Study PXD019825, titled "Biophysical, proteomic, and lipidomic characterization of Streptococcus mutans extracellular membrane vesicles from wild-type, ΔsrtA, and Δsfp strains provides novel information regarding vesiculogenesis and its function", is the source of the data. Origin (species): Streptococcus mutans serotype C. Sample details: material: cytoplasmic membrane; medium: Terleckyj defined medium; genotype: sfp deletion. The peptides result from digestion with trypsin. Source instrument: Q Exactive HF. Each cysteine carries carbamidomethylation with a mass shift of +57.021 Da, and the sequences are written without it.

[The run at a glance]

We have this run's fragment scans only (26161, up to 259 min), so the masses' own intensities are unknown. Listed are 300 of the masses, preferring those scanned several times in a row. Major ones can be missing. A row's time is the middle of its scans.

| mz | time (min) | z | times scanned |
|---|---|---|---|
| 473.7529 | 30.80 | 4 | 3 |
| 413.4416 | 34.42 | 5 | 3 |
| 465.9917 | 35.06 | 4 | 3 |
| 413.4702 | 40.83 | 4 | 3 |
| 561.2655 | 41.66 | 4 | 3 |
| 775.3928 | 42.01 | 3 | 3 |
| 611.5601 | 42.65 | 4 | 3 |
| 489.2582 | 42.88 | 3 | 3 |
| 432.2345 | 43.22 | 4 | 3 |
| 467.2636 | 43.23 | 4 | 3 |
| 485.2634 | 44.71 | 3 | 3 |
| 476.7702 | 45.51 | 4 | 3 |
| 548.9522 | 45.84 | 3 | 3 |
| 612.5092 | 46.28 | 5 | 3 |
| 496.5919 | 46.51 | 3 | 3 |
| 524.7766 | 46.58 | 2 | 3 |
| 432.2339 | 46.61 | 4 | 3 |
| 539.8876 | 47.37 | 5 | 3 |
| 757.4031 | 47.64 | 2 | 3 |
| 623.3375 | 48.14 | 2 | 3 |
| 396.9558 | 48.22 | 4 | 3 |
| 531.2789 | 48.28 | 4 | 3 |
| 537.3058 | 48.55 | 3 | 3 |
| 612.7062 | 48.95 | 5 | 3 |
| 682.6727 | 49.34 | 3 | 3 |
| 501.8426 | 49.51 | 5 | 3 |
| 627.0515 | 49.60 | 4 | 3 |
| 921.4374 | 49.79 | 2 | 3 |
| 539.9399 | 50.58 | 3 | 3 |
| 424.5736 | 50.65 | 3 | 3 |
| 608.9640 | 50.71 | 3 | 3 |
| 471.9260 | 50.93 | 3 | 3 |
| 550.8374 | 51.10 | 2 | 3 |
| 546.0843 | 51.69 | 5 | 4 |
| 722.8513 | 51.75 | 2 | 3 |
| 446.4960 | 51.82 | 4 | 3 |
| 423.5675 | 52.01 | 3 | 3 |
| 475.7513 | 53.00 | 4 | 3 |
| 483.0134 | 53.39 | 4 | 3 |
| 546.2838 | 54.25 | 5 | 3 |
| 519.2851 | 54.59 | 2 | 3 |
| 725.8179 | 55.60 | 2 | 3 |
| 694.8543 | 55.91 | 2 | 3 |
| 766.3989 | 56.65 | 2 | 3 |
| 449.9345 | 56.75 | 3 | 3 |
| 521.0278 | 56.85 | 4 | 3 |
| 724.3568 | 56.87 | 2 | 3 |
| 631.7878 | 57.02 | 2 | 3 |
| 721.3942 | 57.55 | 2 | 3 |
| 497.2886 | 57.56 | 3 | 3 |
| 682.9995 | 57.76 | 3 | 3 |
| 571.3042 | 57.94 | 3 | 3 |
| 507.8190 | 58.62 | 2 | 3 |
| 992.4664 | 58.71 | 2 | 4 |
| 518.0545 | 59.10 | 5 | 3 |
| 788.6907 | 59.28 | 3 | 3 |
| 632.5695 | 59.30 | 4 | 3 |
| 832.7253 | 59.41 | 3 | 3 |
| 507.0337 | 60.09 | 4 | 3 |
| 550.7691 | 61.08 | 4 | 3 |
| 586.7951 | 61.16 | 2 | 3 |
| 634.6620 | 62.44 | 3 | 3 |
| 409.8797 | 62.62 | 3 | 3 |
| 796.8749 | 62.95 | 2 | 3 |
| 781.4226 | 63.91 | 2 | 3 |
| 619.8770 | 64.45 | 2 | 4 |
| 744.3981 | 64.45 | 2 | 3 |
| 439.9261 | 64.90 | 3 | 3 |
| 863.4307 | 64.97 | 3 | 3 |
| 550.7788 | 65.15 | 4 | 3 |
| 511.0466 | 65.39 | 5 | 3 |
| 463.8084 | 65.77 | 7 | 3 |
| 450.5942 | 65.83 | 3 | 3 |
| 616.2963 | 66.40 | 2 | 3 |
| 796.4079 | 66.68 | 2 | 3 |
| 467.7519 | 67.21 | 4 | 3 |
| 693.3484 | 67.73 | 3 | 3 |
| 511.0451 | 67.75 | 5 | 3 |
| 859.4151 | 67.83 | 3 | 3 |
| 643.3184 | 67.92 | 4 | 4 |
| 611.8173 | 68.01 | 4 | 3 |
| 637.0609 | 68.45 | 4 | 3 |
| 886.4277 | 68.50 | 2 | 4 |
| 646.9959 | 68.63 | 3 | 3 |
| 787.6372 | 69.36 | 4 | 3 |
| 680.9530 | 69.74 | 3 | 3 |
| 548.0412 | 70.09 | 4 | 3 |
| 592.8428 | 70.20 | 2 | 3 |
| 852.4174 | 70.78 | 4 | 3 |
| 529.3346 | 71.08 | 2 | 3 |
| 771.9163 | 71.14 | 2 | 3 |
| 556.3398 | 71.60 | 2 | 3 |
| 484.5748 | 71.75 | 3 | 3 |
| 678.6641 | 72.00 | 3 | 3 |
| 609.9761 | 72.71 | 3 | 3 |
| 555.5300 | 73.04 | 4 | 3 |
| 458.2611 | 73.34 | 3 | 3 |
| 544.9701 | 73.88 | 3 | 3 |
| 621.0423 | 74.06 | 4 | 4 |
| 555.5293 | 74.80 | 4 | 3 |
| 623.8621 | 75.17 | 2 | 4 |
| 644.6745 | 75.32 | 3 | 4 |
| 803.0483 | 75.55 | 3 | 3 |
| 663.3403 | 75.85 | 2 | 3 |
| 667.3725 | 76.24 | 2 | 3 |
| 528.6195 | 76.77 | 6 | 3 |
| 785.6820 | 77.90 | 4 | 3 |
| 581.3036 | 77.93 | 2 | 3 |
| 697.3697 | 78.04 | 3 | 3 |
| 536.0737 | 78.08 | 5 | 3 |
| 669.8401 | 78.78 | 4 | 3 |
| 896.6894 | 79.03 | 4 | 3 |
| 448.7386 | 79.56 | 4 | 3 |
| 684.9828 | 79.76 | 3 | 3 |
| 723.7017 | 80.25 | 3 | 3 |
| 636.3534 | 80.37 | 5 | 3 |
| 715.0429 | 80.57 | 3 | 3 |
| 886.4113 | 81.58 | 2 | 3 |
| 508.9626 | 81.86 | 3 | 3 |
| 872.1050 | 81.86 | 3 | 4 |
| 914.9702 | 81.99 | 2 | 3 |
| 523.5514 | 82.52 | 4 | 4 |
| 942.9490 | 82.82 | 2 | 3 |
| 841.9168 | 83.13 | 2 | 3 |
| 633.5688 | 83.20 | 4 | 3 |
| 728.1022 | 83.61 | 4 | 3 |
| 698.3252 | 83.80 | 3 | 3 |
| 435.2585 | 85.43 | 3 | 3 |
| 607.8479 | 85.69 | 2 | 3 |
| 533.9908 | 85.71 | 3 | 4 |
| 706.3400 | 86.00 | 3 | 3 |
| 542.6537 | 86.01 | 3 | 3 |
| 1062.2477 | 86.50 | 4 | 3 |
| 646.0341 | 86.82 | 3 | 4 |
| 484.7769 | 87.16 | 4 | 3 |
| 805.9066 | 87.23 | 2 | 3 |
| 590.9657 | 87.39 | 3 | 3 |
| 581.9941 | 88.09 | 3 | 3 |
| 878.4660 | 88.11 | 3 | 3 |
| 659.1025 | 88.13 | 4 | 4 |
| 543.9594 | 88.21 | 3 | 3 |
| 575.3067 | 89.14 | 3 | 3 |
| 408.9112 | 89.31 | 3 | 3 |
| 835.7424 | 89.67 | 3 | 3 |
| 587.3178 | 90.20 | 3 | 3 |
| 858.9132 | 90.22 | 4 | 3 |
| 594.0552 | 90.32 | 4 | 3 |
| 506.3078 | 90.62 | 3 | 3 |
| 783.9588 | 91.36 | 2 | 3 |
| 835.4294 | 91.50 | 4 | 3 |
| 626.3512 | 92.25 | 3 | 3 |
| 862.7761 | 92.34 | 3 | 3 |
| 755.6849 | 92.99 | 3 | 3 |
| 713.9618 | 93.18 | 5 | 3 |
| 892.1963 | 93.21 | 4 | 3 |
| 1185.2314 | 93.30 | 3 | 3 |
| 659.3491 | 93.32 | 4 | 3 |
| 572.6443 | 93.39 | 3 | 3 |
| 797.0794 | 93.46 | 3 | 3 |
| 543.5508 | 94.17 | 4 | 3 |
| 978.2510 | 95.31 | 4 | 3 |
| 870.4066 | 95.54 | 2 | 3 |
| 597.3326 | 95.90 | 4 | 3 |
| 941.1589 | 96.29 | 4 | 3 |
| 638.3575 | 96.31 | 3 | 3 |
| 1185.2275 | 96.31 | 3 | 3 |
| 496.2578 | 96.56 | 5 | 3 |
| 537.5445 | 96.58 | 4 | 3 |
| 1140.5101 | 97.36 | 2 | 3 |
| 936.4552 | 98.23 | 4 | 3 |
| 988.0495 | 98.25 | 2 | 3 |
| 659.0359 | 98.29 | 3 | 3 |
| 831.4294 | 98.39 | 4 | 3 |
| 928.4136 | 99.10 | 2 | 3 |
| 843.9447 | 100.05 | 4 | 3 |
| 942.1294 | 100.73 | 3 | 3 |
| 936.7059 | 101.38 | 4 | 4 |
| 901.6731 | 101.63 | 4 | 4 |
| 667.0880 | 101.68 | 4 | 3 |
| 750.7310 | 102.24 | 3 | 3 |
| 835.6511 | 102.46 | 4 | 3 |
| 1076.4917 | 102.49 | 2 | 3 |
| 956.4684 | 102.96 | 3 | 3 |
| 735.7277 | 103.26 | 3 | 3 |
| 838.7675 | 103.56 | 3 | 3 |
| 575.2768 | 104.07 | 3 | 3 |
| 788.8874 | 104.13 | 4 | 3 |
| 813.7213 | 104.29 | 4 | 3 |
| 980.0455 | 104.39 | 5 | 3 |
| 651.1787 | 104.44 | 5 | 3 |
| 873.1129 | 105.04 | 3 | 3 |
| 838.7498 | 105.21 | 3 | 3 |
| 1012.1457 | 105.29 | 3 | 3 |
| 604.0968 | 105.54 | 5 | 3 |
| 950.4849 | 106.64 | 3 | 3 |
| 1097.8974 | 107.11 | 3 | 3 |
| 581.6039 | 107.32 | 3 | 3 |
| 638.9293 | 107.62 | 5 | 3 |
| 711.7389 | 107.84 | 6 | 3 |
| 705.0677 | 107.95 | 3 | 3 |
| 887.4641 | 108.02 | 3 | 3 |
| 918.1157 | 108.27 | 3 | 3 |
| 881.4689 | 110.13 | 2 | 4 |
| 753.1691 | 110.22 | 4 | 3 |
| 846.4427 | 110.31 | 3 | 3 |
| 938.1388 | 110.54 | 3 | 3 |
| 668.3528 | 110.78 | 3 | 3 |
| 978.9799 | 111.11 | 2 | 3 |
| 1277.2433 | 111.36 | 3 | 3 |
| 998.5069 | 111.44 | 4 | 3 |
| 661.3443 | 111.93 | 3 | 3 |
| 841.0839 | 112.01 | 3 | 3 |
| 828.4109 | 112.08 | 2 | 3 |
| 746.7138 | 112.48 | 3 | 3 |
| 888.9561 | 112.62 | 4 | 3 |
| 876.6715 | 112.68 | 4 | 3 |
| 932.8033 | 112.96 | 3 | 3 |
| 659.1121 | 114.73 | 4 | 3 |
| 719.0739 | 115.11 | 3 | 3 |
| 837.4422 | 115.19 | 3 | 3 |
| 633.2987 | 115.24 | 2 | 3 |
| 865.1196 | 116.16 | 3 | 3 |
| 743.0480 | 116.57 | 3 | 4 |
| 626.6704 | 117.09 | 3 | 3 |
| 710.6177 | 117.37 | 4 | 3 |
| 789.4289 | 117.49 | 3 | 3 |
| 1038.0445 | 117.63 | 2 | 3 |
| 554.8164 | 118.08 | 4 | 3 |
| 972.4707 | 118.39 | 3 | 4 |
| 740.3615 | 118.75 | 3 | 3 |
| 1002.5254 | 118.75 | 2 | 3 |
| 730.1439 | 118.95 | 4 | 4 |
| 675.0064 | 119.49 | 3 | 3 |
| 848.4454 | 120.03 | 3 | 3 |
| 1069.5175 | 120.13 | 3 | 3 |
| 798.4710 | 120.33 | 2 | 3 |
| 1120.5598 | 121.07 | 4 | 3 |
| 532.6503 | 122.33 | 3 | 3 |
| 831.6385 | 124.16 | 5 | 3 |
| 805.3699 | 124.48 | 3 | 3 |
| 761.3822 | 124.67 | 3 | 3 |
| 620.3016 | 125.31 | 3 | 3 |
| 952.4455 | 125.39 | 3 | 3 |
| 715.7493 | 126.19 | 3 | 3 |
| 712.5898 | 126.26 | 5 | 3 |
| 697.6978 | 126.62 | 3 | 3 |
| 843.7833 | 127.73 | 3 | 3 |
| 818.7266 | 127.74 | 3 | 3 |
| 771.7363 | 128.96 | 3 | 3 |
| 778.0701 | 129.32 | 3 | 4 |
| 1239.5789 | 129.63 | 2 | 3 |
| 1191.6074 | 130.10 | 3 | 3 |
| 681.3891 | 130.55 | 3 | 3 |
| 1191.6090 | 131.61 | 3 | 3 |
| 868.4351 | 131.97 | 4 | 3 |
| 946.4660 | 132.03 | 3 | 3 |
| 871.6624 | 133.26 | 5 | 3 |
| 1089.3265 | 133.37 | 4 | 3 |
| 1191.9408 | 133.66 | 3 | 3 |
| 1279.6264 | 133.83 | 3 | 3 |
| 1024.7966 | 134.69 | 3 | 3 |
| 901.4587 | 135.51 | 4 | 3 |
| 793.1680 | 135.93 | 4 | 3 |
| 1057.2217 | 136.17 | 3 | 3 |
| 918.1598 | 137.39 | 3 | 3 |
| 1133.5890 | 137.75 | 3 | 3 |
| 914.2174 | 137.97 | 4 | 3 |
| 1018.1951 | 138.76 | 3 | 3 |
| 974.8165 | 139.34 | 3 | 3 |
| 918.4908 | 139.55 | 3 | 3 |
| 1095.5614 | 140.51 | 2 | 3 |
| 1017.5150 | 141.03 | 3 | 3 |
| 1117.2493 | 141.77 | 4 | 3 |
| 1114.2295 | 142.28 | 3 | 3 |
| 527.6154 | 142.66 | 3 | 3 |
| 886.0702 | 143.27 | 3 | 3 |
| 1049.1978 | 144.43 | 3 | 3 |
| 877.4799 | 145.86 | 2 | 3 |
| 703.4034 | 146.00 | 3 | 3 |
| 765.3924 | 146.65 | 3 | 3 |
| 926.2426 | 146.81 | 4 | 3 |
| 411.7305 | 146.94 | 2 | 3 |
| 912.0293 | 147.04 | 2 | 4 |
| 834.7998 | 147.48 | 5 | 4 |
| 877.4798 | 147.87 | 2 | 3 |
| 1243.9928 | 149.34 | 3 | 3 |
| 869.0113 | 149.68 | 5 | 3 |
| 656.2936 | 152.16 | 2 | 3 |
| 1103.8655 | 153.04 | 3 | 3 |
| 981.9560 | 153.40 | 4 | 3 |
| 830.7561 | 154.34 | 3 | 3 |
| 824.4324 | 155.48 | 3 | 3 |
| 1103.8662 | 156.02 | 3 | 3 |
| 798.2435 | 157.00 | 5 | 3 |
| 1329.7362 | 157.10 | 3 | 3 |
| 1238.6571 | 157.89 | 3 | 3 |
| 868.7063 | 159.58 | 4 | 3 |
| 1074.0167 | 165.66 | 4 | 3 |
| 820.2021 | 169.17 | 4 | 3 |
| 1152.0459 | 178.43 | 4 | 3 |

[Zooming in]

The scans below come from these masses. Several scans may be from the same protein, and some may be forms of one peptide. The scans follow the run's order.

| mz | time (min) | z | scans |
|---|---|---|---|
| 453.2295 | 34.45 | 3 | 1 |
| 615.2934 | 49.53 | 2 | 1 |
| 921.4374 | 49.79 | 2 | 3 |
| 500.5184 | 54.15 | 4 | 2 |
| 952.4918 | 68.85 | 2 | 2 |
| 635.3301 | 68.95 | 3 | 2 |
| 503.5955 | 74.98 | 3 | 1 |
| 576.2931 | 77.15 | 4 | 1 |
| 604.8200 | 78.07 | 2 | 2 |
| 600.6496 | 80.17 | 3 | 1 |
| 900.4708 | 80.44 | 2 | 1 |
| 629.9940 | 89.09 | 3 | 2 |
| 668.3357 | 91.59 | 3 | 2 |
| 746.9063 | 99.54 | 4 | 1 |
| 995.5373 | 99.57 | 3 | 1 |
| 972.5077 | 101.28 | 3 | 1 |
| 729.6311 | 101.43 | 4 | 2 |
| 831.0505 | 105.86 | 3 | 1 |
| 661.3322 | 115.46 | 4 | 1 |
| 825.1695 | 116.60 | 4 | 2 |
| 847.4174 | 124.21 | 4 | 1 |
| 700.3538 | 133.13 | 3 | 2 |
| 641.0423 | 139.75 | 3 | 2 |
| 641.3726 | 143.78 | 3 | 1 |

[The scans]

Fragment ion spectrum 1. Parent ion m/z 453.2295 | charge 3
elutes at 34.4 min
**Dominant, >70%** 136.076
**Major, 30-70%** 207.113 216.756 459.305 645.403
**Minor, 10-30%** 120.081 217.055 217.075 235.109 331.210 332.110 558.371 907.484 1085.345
Proposed peptides: {"YASEDFSVGVRK": "90%"}
Source protein: Amino acid ABC transporter substrate-binding protein (IGS65_002410, A0AAX1K3R8)
Fragment matches:
mz,ion
459.305,y4
558.371,y5 +V
645.403,y6 +S
907.484,y8 +DF
235.109,b2 +YA
207.113,a2
332.110,internal SED
120.081,Imm-F
136.076,Imm-Y

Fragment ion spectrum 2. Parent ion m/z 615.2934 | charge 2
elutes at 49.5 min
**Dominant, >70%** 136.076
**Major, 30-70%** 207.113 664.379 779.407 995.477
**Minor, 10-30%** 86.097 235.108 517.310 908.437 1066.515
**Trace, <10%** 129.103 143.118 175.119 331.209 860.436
Against scan 1, the neutral mass is about 128.09 Da lighter. Recurring here: that scan's b2. Shifted by that mass: scan 1's y4 to 331.209 (y3 here), y6 to 517.310 (y5 here), y8 to 779.407 (y7 here).
Proposed peptides: {"YASEDFSVGVR": "99%"}
Source protein: Amino acid ABC transporter substrate-binding protein (IGS65_002410, A0AAX1K3R8)
Fragment matches:
mz,ion
175.119,y1 +R
331.209,y3 +GV
517.310,y5 +SV
664.379,y6 +F
779.407,y7 +D
908.437,y8 +E
995.477,y9 +S
1066.515,y10 +A
235.108,b2 +YA
207.113,a2
136.076,Imm-Y

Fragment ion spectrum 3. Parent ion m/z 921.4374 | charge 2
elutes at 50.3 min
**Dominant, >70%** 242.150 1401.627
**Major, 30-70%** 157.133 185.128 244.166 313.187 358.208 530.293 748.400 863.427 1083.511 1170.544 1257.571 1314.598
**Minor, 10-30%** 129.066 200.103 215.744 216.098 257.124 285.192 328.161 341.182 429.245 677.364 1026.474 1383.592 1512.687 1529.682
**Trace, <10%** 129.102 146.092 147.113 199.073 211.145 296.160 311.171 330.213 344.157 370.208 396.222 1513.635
Proposed peptides: {"ALGAQSGSSGYDAFTANPK": "99%"}
Source protein: Amino acid ABC transporter substrate-binding protein (IGS65_002410, A0AAX1K3R8)
Fragment matches:
mz,ion
147.113,y1 +K
244.166,y2 +P
358.208,y3 +N
429.245,y4 +A
530.293,y5 +T
677.364,y6 +F
748.400,y7 +A
863.427,y8 +D
1083.511,y10 +GY
1170.544,y11 +S
1257.571,y12 +S
1314.598,y13 +G
1401.627,y14 +S
1529.682,y15 +Q
185.128,b2 +AL
242.150,b3 +G
313.187,b4 +A
129.102,y1-H2O
341.182,y3-NH3
157.133,a2
285.192,a4
129.066,internal GA
200.103,internal AQ
216.098,internal QS
257.124,internal GAQ
344.157,internal GAQS
370.208,internal LGAQ

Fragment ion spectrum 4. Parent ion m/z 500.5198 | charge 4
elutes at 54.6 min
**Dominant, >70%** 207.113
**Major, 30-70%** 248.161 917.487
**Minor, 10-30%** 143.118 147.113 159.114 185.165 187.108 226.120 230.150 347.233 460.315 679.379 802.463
Proposed peptides: {"VSFTKPYMKN[Deamidated]DQVLVTK": "85%", "VSFTKPYMKNDQ[Deamidated]VLVTK": "5%"}
Source protein: Amino acid ABC transporter substrate-binding protein (IGS65_002410, A0AAX1K3R8)
Fragment matches, assuming the first:
mz,ion
147.113,y1 +K
248.161,y2 +T
347.233,y3 +V
460.315,y4 +L
802.463,y7 +DQV
917.487,y8 +N[Deamidated]
187.108,b2 +VS
230.150,y2-H2O
159.114,a2

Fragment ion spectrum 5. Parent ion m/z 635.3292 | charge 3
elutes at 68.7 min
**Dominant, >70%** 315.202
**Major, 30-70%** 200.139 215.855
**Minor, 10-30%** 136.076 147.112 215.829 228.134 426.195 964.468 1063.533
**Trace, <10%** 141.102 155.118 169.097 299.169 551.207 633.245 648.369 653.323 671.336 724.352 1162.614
Proposed peptides: {"KSVTIGFDNTFVPM[Oxidation]GFK": "60%", "none of these": "40%"}
Source protein: Amino acid ABC transporter substrate-binding protein (IGS65_002410, A0AAX1K3R8), if the peptide is right
Fragment matches:
mz,ion
147.112,y1 +K
315.202,b3 +KSV
1063.533,b10

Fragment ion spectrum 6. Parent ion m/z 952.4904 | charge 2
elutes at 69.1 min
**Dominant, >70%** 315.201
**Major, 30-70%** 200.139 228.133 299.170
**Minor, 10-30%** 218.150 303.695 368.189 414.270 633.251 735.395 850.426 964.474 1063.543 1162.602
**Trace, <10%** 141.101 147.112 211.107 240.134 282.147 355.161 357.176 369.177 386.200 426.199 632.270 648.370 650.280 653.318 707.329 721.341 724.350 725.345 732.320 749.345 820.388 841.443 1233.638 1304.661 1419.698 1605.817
Proposed peptides: {"KSVTIGFDNTFVPM[Oxidation]GFK": "60%", "none of these": "40%"}
Source protein: Amino acid ABC transporter substrate-binding protein (IGS65_002410, A0AAX1K3R8), if the peptide is right
Fragment matches:
mz,ion
147.112,y1 +K
841.443,y7
315.201,b3 +KSV
1063.543,b10

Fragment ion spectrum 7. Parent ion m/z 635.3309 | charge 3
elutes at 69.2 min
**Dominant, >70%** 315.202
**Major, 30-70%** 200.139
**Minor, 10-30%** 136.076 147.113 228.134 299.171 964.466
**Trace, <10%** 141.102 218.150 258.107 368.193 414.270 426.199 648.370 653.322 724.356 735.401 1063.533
Proposed peptides: {"NLASVDAAVVNNSYAVPAK as its M+1 isotope": "90%"}
Source protein: Lipoprotein (IGS65_008920, A0AAX1K2N1)
Fragment matches:
mz,ion
147.113,y1 +K
218.150,y2 +A
315.202,y3 +P
414.270,y4 +V
648.370,y6 +YA
735.401,y7 +S
228.134,b2 +NL
299.171,b3 +A
368.193,b4-H2O
653.322,b7-H2O
724.356,b8-H2O
200.139,a2
258.107,internal DAA
136.076,Imm-Y

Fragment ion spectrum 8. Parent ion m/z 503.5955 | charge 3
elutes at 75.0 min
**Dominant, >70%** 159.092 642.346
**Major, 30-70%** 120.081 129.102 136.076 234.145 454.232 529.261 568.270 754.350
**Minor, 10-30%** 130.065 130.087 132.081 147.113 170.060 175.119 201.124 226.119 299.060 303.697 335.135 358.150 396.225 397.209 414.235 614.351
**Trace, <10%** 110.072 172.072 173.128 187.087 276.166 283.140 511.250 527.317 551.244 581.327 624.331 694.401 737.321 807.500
Proposed peptides: {"N[Deamidated]GKIDLIWNGYSK": "95%"}
Source protein: Amino acid ABC transporter substrate-binding protein (IGS65_002410, A0AAX1K3R8)
Fragment matches:
mz,ion
147.113,y1 +K
234.145,y2 +S
397.209,y3 +Y
454.232,y4 +G
568.270,y5 +N
754.350,y6 +W
414.235,b4
529.261,b5 +D
642.346,b6 +L
129.102,y1-H2O
130.087,y1-NH3
551.244,y5-NH3
737.321,y6-NH3
283.140,b3-H2O
396.225,b4-H2O
511.250,b5-H2O
624.331,b6-H2O
614.351,a6
172.072,internal NG
335.135,internal NGY
358.150,internal WNG
136.076,Imm-Y
159.092,Imm-W

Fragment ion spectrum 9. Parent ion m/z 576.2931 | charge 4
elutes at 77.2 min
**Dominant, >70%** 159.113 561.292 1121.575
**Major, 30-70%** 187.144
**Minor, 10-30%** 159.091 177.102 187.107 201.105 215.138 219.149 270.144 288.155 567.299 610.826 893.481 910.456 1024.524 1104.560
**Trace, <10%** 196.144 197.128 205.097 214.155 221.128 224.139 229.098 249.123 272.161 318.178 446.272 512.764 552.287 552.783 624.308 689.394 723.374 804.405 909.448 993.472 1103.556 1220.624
Proposed peptides: {"SVTIGFDNTFVPMGFKDKNGK": "99%"}
Source protein: Amino acid ABC transporter substrate-binding protein (IGS65_002410, A0AAX1K3R8)
Fragment matches:
mz,ion
318.178,y3 +NGK
446.272,y4 +K
561.292,y5 +D
689.394,y6 +K
893.481,y8 +GF
1024.524,y9 +M
512.764,y9²⁺
1121.575,y10 +P
610.826,y11²⁺ +V
187.107,b2 +SV
288.155,b3 +T
1103.556,y10-H2O
1104.560,y10-NH3
552.287,y10-H2O²⁺
552.783,y10-NH3²⁺
270.144,b3-H2O
159.113,a2
177.102,internal GF-CO
187.144,internal TI-CO
197.128,internal VP
201.105,internal PM-CO
205.097,internal GF
215.138,internal TI
221.128,internal TF-CO
229.098,internal PM
249.123,internal TF
272.161,internal TIG

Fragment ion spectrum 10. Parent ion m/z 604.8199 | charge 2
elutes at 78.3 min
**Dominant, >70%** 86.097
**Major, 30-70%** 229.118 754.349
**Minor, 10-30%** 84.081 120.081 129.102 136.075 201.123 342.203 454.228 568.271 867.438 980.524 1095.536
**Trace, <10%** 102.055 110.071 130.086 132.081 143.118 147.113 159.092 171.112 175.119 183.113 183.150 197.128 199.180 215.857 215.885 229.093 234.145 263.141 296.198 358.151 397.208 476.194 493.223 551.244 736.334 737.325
Against scan 8, this peptide measures about 300.14 Da lighter. The peaks in common include that scan's y1, y2, y3, y4, y5 and y6. Shifted by that mass: that scan's b5 to 229.118 (b2 here), b6 to 342.203 (b3 here).
Proposed peptides: {"IDLIWNGYSK": "99%"}
Source protein: Amino acid ABC transporter substrate-binding protein (IGS65_002410, A0AAX1K3R8)
Fragment matches:
mz,ion
147.113,y1 +K
234.145,y2 +S
397.208,y3 +Y
454.228,y4 +G
568.271,y5 +N
754.349,y6 +W
867.438,y7 +I
980.524,y8 +L
1095.536,y9 +D
229.118,b2 +ID
342.203,b3 +L
129.102,y1-H2O
130.086,y1-NH3
551.244,y5-NH3
736.334,y6-H2O
737.325,y6-NH3
201.123,a2
358.151,internal WNG
84.081,Imm-K-NH3
86.097,Imm-L/I
136.075,Imm-Y
159.092,Imm-W

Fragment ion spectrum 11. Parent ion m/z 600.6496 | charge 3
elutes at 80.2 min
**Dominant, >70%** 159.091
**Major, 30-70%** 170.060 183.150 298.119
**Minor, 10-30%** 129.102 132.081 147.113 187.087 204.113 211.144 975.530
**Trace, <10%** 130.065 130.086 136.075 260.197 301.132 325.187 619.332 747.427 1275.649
Proposed peptides: {"WQPINWDLKETELK": "90%"}
Source protein: Amino acid ABC transporter substrate-binding protein (IGS65_002410, A0AAX1K3R8)
Fragment matches:
mz,ion
147.113,y1 +K
260.197,y2 +L
619.332,y5 +ETE
747.427,y6 +K
975.530,y8 +DL
1275.649,y10 +NW
129.102,y1-H2O
130.086,y1-NH3
298.119,b2-NH3
183.150,internal PI-CO
211.144,internal PI
301.132,internal NW
325.187,internal PIN
159.091,Imm-W

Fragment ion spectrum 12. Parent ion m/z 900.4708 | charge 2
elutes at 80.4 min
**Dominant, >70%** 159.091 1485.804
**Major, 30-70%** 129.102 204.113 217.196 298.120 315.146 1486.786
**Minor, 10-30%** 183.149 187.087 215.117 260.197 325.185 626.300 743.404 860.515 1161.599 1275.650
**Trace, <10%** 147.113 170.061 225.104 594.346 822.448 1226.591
Same neutral mass as scan 11, in a different charge state and at about the same time. The peaks in common include that scan's y1, y2 and y10.
Proposed peptides: {"WQPINWDLKETELK": "90%"}
Source protein: Amino acid ABC transporter substrate-binding protein (IGS65_002410, A0AAX1K3R8)
Fragment matches:
mz,ion
147.113,y1 +K
260.197,y2 +L
860.515,y7
1275.650,y10 +NWD
1485.804,y12 +PI
743.404,y12²⁺
315.146,b2 +WQ
129.102,y1-H2O
298.120,b2-NH3
325.185,internal PIN
626.300,internal PINWD
159.091,Imm-W

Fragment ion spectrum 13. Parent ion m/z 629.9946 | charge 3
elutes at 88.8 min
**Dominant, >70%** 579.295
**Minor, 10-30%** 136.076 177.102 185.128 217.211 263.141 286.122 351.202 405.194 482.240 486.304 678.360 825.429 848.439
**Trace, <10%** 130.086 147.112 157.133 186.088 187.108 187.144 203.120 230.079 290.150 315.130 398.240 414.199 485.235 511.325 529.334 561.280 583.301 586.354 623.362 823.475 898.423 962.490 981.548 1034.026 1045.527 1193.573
Proposed peptides: {"KSVTIGFDNTFVPMGFK": "99%"}
Source protein: Amino acid ABC transporter substrate-binding protein (IGS65_002410, A0AAX1K3R8)
Fragment matches:
mz,ion
147.112,y1 +K
351.202,y3 +GF
482.240,y4 +M
579.295,y5 +P
290.150,y5²⁺
678.360,y6 +V
825.429,y7 +F
529.334,b5
586.354,b6 +G
848.439,b8 +FD
962.490,b9 +N
130.086,y1-NH3
398.240,b4-H2O
511.325,b5-H2O
1045.527,b10-H2O
1193.573,b11-NH3
187.108,internal SV
286.122,internal PMG

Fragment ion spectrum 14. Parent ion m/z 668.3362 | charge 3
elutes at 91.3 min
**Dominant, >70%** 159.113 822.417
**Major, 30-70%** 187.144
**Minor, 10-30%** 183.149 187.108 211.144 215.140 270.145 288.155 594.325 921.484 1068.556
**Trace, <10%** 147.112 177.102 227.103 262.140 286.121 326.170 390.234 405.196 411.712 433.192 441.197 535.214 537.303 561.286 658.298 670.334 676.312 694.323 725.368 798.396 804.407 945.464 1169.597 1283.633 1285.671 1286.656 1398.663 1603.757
Relative to scan 9, the neutral mass is about 299.16 Da lighter. Shared peaks include scan 9's b2 and b3. Moved by the same mass: that scan's y4 to 147.112 (y1 here), y5 to 262.140 (y2 here), y6 to 390.234 (y3 here), y8 to 594.325 (y5 here), y9 to 725.368 (y6 here).
Proposed peptides: {"SVTIGFDNTFVPMGFKDK": "99%"}
Source protein: Amino acid ABC transporter substrate-binding protein (IGS65_002410, A0AAX1K3R8)
Fragment matches:
mz,ion
147.112,y1 +K
262.140,y2 +D
390.234,y3 +K
537.303,y4 +F
594.325,y5 +G
725.368,y6 +M
822.417,y7 +P
411.712,y7²⁺
921.484,y8 +V
1068.556,y9 +F
1169.597,y10 +T
1283.633,y11 +N
1398.663,y12 +D
187.108,b2 +SV
288.155,b3 +T
804.407,y7-H2O
270.145,b3-H2O
159.113,a2
187.144,internal TI-CO
215.140,internal TI
286.121,internal PMG
433.192,internal PMGF
561.286,internal PMGFK
676.312,internal PMGFKD

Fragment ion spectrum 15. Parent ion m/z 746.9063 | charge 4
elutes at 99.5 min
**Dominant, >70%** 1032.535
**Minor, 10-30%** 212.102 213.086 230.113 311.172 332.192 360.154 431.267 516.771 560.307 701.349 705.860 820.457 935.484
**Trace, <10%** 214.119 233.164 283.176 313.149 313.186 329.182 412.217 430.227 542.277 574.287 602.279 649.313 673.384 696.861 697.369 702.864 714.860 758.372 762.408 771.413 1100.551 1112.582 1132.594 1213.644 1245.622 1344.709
Proposed peptides: {"GATVTGSGKPATLETGLVVNVPDFIEVGQK": "90%"}
Source protein: Elongation factor P (efp, Q8DSE7)
Fragment matches:
mz,ion
332.192,y3 +GQK
431.267,y4 +V
560.307,y5 +E
673.384,y6 +I
820.457,y7 +F
935.484,y8 +D
1032.535,y9 +P
516.771,y9²⁺
1344.709,y12 +VNV
230.113,b3 +GAT
329.182,b4 +V
430.227,b5 +T
574.287,b7 +GS
771.413,b17²⁺
212.102,b3-H2O
311.172,b4-H2O
412.217,b5-H2O
705.860,b16-H2O²⁺
762.408,b17-H2O²⁺
213.086,internal PD
214.119,internal VN
283.176,internal GKP
313.186,internal VVN
360.154,internal PDF
602.279,internal PDFIE
701.349,internal PDFIEV

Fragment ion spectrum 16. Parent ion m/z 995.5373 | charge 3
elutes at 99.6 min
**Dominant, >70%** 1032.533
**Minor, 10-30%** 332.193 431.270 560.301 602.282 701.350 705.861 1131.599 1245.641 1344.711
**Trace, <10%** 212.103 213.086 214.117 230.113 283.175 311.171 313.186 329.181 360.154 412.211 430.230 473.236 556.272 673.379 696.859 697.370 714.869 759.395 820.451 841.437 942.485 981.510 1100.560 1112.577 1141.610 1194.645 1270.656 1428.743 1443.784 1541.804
Same neutral mass as scan 15, in a different charge state and at about the same time. The peaks in common include scan 15's b4, b5, y3, y5, y6, y7, y9 and y12.
Proposed peptides: {"GATVTGSGKPATLETGLVVNVPDFIEVGQK": "99%"}
Source protein: Elongation factor P (efp, Q8DSE7)
Fragment matches:
mz,ion
332.193,y3 +GQK
560.301,y5 +EV
673.379,y6 +I
820.451,y7 +F
1032.533,y9 +PD
1131.599,y10 +V
1245.641,y11 +N
1344.711,y12 +V
1443.784,y13 +V
230.113,b3 +GAT
329.181,b4 +V
430.230,b5 +T
759.395,b9
1141.610,b13
1270.656,b14 +E
1428.743,b16 +TG
714.869,b16²⁺
1541.804,b17 +L
212.103,b3-H2O
311.171,b4-H2O
556.272,b7-H2O
705.861,b16-H2O²⁺
213.086,internal PD
214.117,internal VN
283.175,internal GKP
313.186,internal VVN
360.154,internal PDF
473.236,internal PDFI
602.282,internal PDFIE
701.350,internal PDFIEV

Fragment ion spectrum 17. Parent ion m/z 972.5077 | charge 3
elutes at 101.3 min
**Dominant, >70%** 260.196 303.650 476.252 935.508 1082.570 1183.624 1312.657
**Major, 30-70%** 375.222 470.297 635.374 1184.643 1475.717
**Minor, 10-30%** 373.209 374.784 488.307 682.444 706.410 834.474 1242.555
Proposed peptides: {"ILKDIVKDNDASQYETFTQAFIDLK": "99%"}
Source protein: Amino acid ABC transporter substrate-binding protein (IGS65_002410, A0AAX1K3R8)
Fragment matches:
mz,ion
260.196,y2 +LK
375.222,y3 +D
488.307,y4 +I
635.374,y5 +F
706.410,y6 +A
834.474,y7 +Q
935.508,y8 +T
1082.570,y9 +F
1183.624,y10 +T
1312.657,y11 +E
1475.717,y12 +Y
470.297,b4
682.444,b6 +IV

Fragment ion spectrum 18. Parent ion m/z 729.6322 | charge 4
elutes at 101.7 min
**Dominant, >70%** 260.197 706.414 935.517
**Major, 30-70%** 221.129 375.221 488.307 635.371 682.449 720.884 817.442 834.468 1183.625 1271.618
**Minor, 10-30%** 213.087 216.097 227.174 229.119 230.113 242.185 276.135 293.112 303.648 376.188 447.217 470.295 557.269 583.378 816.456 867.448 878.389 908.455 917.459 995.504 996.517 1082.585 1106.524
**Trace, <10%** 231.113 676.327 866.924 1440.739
The same neutral mass as scan 17, in a different charge state and at about the same time. Shared peaks include scan 17's y3, y4, y5, y6, y7, y8, y9 and y10.
Proposed peptides: {"ILKDIVKDNDASQYETFTQAFIDLK": "99%"}
Source protein: Amino acid ABC transporter substrate-binding protein (IGS65_002410, A0AAX1K3R8)
Fragment matches:
mz,ion
260.197,y2 +LK
375.221,y3 +D
488.307,y4 +I
635.371,y5 +F
706.414,y6 +A
834.468,y7 +Q
935.517,y8 +T
1082.585,y9 +F
1183.625,y10 +T
227.174,b2 +IL
470.295,b4 +KD
583.378,b5 +I
682.449,b6 +V
720.884,b13²⁺
866.924,b15²⁺ +YE
917.459,b16²⁺ +T
242.185,y2-H2O
816.456,y7-H2O
817.442,y7-NH3
908.455,b16-H2O²⁺
216.097,internal SQ
229.119,internal DI
230.113,internal TQ
293.112,internal YE

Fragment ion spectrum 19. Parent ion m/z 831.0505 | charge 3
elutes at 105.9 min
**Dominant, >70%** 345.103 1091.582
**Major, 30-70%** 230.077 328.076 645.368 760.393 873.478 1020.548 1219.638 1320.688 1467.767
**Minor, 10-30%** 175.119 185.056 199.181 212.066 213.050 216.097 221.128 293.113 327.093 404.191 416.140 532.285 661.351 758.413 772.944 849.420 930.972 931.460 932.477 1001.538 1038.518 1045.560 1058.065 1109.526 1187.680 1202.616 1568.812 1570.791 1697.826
Proposed peptides: {"DNDASQYETFTQAFIDLKNDR": "99%"}
Source protein: Amino acid ABC transporter substrate-binding protein (IGS65_002410, A0AAX1K3R8)
Fragment matches:
mz,ion
175.119,y1 +R
404.191,y3 +ND
532.285,y4 +K
645.368,y5 +L
760.393,y6 +D
873.478,y7 +I
1020.548,y8 +F
1091.582,y9 +A
1219.638,y10 +Q
1320.688,y11 +T
1467.767,y12 +F
1568.812,y13 +T
1697.826,y14 +E
849.420,y14²⁺
930.972,y15²⁺ +Y
1038.518,y17²⁺ +SQ
230.077,b2 +DN
345.103,b3 +D
416.140,b4 +A
1202.616,y10-NH3
212.066,b2-H2O
213.050,b2-NH3
327.093,b3-H2O
328.076,b3-NH3
216.097,internal SQ
293.113,internal YE

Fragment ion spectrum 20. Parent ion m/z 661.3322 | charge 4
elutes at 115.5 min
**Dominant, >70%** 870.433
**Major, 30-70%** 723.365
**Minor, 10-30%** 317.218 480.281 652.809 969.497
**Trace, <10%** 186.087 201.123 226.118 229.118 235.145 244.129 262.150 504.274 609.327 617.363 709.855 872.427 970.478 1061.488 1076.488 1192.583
Proposed peptides: {"DKN[Deamidated]GKNVGFDIDLANAVFNEYGIK": "75%", "DKNGKN[Deamidated]VGFDIDLANAVFNEYGIK": "15%"}
Source protein: Amino acid ABC transporter substrate-binding protein (IGS65_002410, A0AAX1K3R8)
Fragment matches, assuming the first:
mz,ion
317.218,y3 +GIK
480.281,y4 +Y
609.327,y5 +E
723.365,y6 +N
870.433,y7 +F
969.497,y8 +V
244.129,b2 +DK
1076.488,b10
652.809,b12²⁺ +ID
226.118,b2-H2O
186.087,internal AN
201.123,internal DI-CO
229.118,internal DI

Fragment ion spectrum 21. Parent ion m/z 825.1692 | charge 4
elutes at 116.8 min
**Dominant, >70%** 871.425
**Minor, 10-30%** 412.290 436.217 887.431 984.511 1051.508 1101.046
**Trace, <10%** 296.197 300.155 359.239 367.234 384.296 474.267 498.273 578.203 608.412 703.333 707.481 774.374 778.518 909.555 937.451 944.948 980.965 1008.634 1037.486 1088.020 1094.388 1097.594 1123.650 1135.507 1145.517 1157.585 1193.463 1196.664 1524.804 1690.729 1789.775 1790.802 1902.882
Proposed peptides: no peptide assigned

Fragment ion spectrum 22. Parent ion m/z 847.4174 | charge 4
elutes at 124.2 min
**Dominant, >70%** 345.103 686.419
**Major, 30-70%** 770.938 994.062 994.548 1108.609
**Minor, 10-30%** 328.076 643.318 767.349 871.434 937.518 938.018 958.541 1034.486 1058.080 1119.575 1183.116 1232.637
Proposed peptides: {"DNDASQYETFTQAFIDLKNDRIN[Deamidated]GLLIDR": "75%", "DNDASQYETFTQAFIDLKN[Deamidated]DRINGLLIDR": "10%"}
These differ only in where the modification sits.
Source protein: Amino acid ABC transporter substrate-binding protein (IGS65_002410, A0AAX1K3R8)
Fragment matches, assuming the first:
mz,ion
686.419,y6
770.938,y13²⁺
958.541,y16²⁺ +FID
994.062,y17²⁺ +A
1058.080,y18²⁺ +Q
1108.609,y19²⁺ +T
345.103,b3 +DND
328.076,b3-NH3

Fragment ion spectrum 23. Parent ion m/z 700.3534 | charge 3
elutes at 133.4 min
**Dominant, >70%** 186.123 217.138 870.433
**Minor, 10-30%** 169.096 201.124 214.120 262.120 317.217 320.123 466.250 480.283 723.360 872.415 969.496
Proposed peptides: {"NVGFDIDLANAVFNEYGIK": "90%"}
Source protein: Amino acid ABC transporter substrate-binding protein (IGS65_002410, A0AAX1K3R8)
Fragment matches:
mz,ion
317.217,y3 +GIK
480.283,y4 +Y
723.360,y6 +NE
870.433,y7 +F
969.496,y8 +V
214.120,b2 +NV
186.123,a2
262.120,internal FN
320.123,internal GFD

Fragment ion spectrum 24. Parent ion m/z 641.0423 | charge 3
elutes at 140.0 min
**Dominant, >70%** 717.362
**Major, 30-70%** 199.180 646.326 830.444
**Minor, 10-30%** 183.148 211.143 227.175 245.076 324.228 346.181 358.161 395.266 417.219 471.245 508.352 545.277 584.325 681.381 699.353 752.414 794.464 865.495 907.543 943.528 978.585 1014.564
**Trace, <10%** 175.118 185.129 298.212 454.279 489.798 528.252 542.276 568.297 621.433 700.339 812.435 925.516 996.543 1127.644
Proposed peptides: {"LIDELPIIALLATQANGR": "99%"}
Source protein: 3-phosphoshikimate 1-carboxyvinyltransferase (aroA, Q8DUV8)
Fragment matches:
mz,ion
175.118,y1 +R
346.181,y3 +NG
417.219,y4 +A
545.277,y5 +Q
646.326,y6 +T
717.362,y7 +A
830.444,y8 +L
943.528,y9 +L
1014.564,y10 +A
1127.644,y11 +I
227.175,b2 +LI
471.245,b4 +DE
584.325,b5 +L
681.381,b6 +P
794.464,b7 +I
907.543,b8 +I
978.585,b9 +A
528.252,y5-NH3
699.353,y7-H2O
700.339,y7-NH3
812.435,y8-H2O
925.516,y9-H2O
199.180,a2
183.148,internal LP-CO
185.129,internal IA
211.143,internal LP
245.076,internal DE
298.212,internal IIA
324.228,internal LPI
358.161,internal IDE
395.266,internal PIIA
621.433,internal PIIALL

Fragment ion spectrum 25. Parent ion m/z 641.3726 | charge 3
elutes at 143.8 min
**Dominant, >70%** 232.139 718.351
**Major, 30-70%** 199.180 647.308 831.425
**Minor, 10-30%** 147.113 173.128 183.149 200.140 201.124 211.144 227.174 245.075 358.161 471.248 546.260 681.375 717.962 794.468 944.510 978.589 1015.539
Compared with scan 24, this peptide measures about 0.99 Da heavier. Recurring here: that scan's b2, b4, b6, b7 and b9. Shifted by that mass: scan 24's y5 to 546.260, y6 to 647.308, y7 to 718.351, y8 to 831.425, y9 to 944.510.
Proposed peptides: {"LIDELPIIALLATQAN[Deamidated]GR": "98%"}
Source protein: 3-phosphoshikimate 1-carboxyvinyltransferase (aroA, Q8DUV8)
Fragment matches:
mz,ion
232.139,y2 +GR
546.260,y5 +QAN[Deamidated]
647.308,y6 +T
718.351,y7 +A
831.425,y8 +L
944.510,y9 +L
1015.539,y10 +A
227.174,b2 +LI
471.248,b4 +DE
681.375,b6 +LP
794.468,b7 +I
978.589,b9 +IA
199.180,a2
183.149,internal LP-CO
211.144,internal LP
245.075,internal DE
358.161,internal IDE

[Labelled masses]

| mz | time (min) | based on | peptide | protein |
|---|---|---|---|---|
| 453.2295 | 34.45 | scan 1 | YASEDFSVGVRK | Amino acid ABC transporter substrate-binding protein (A0AAX1K3R8) |
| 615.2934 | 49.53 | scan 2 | YASEDFSVGVR | Amino acid ABC transporter substrate-binding protein (A0AAX1K3R8) |
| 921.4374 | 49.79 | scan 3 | ALGAQSGSSGYDAFTANPK | Amino acid ABC transporter substrate-binding protein (A0AAX1K3R8) |
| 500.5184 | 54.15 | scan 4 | VSFTKPYMKN[Deamidated]DQVLVTK | Amino acid ABC transporter substrate-binding protein (A0AAX1K3R8) |
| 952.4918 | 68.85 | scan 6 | KSVTIGFDNTFVPM[Oxidation]GFK (uncertain) | Amino acid ABC transporter substrate-binding protein (A0AAX1K3R8), if the peptide is right |
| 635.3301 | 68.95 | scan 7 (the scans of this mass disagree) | NLASVDAAVVNNSYAVPAK as its M+1 isotope | Lipoprotein (A0AAX1K2N1) |
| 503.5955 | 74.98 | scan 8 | N[Deamidated]GKIDLIWNGYSK | Amino acid ABC transporter substrate-binding protein (A0AAX1K3R8) |
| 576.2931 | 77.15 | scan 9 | SVTIGFDNTFVPMGFKDKNGK | Amino acid ABC transporter substrate-binding protein (A0AAX1K3R8) |
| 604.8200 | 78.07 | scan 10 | IDLIWNGYSK | Amino acid ABC transporter substrate-binding protein (A0AAX1K3R8) |
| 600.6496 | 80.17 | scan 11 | WQPINWDLKETELK | Amino acid ABC transporter substrate-binding protein (A0AAX1K3R8) |
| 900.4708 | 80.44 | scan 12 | WQPINWDLKETELK | Amino acid ABC transporter substrate-binding protein (A0AAX1K3R8) |
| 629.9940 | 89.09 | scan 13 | KSVTIGFDNTFVPMGFK | Amino acid ABC transporter substrate-binding protein (A0AAX1K3R8) |
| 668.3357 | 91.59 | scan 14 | SVTIGFDNTFVPMGFKDK | Amino acid ABC transporter substrate-binding protein (A0AAX1K3R8) |
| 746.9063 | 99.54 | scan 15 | GATVTGSGKPATLETGLVVNVPDFIEVGQK | efp |
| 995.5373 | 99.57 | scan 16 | GATVTGSGKPATLETGLVVNVPDFIEVGQK | efp |
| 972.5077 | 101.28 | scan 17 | ILKDIVKDNDASQYETFTQAFIDLK | Amino acid ABC transporter substrate-binding protein (A0AAX1K3R8) |
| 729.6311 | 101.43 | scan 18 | ILKDIVKDNDASQYETFTQAFIDLK | Amino acid ABC transporter substrate-binding protein (A0AAX1K3R8) |
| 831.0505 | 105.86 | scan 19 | DNDASQYETFTQAFIDLKNDR | Amino acid ABC transporter substrate-binding protein (A0AAX1K3R8) |
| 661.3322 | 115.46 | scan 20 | DKN[Deamidated]GKNVGFDIDLANAVFNEYGIK (uncertain) | Amino acid ABC transporter substrate-binding protein (A0AAX1K3R8) |
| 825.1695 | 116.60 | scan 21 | unlabelled | - |
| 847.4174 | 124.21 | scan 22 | DNDASQYETFTQAFIDLKNDRIN[Deamidated]GLLIDR (site uncertain) | Amino acid ABC transporter substrate-binding protein (A0AAX1K3R8) |
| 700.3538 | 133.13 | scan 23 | NVGFDIDLANAVFNEYGIK | Amino acid ABC transporter substrate-binding protein (A0AAX1K3R8) |
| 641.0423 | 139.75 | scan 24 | LIDELPIIALLATQANGR | aroA |
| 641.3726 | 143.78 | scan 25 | LIDELPIIALLATQAN[Deamidated]GR | aroA |

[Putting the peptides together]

- Scans 1, 2, 3, 4, 8, 9, 10, 11, 12, 13, 14, 17, 18, 19, 20, 22 and 23: 15 peptides of Amino acid ABC transporter substrate-binding protein (IGS65_002410, A0AAX1K3R8). These scans cover residues 40-80, 83-109, 117-133, 148-202 and 225-236 of its 277 residues. Scans 5 and 6 may belong here too.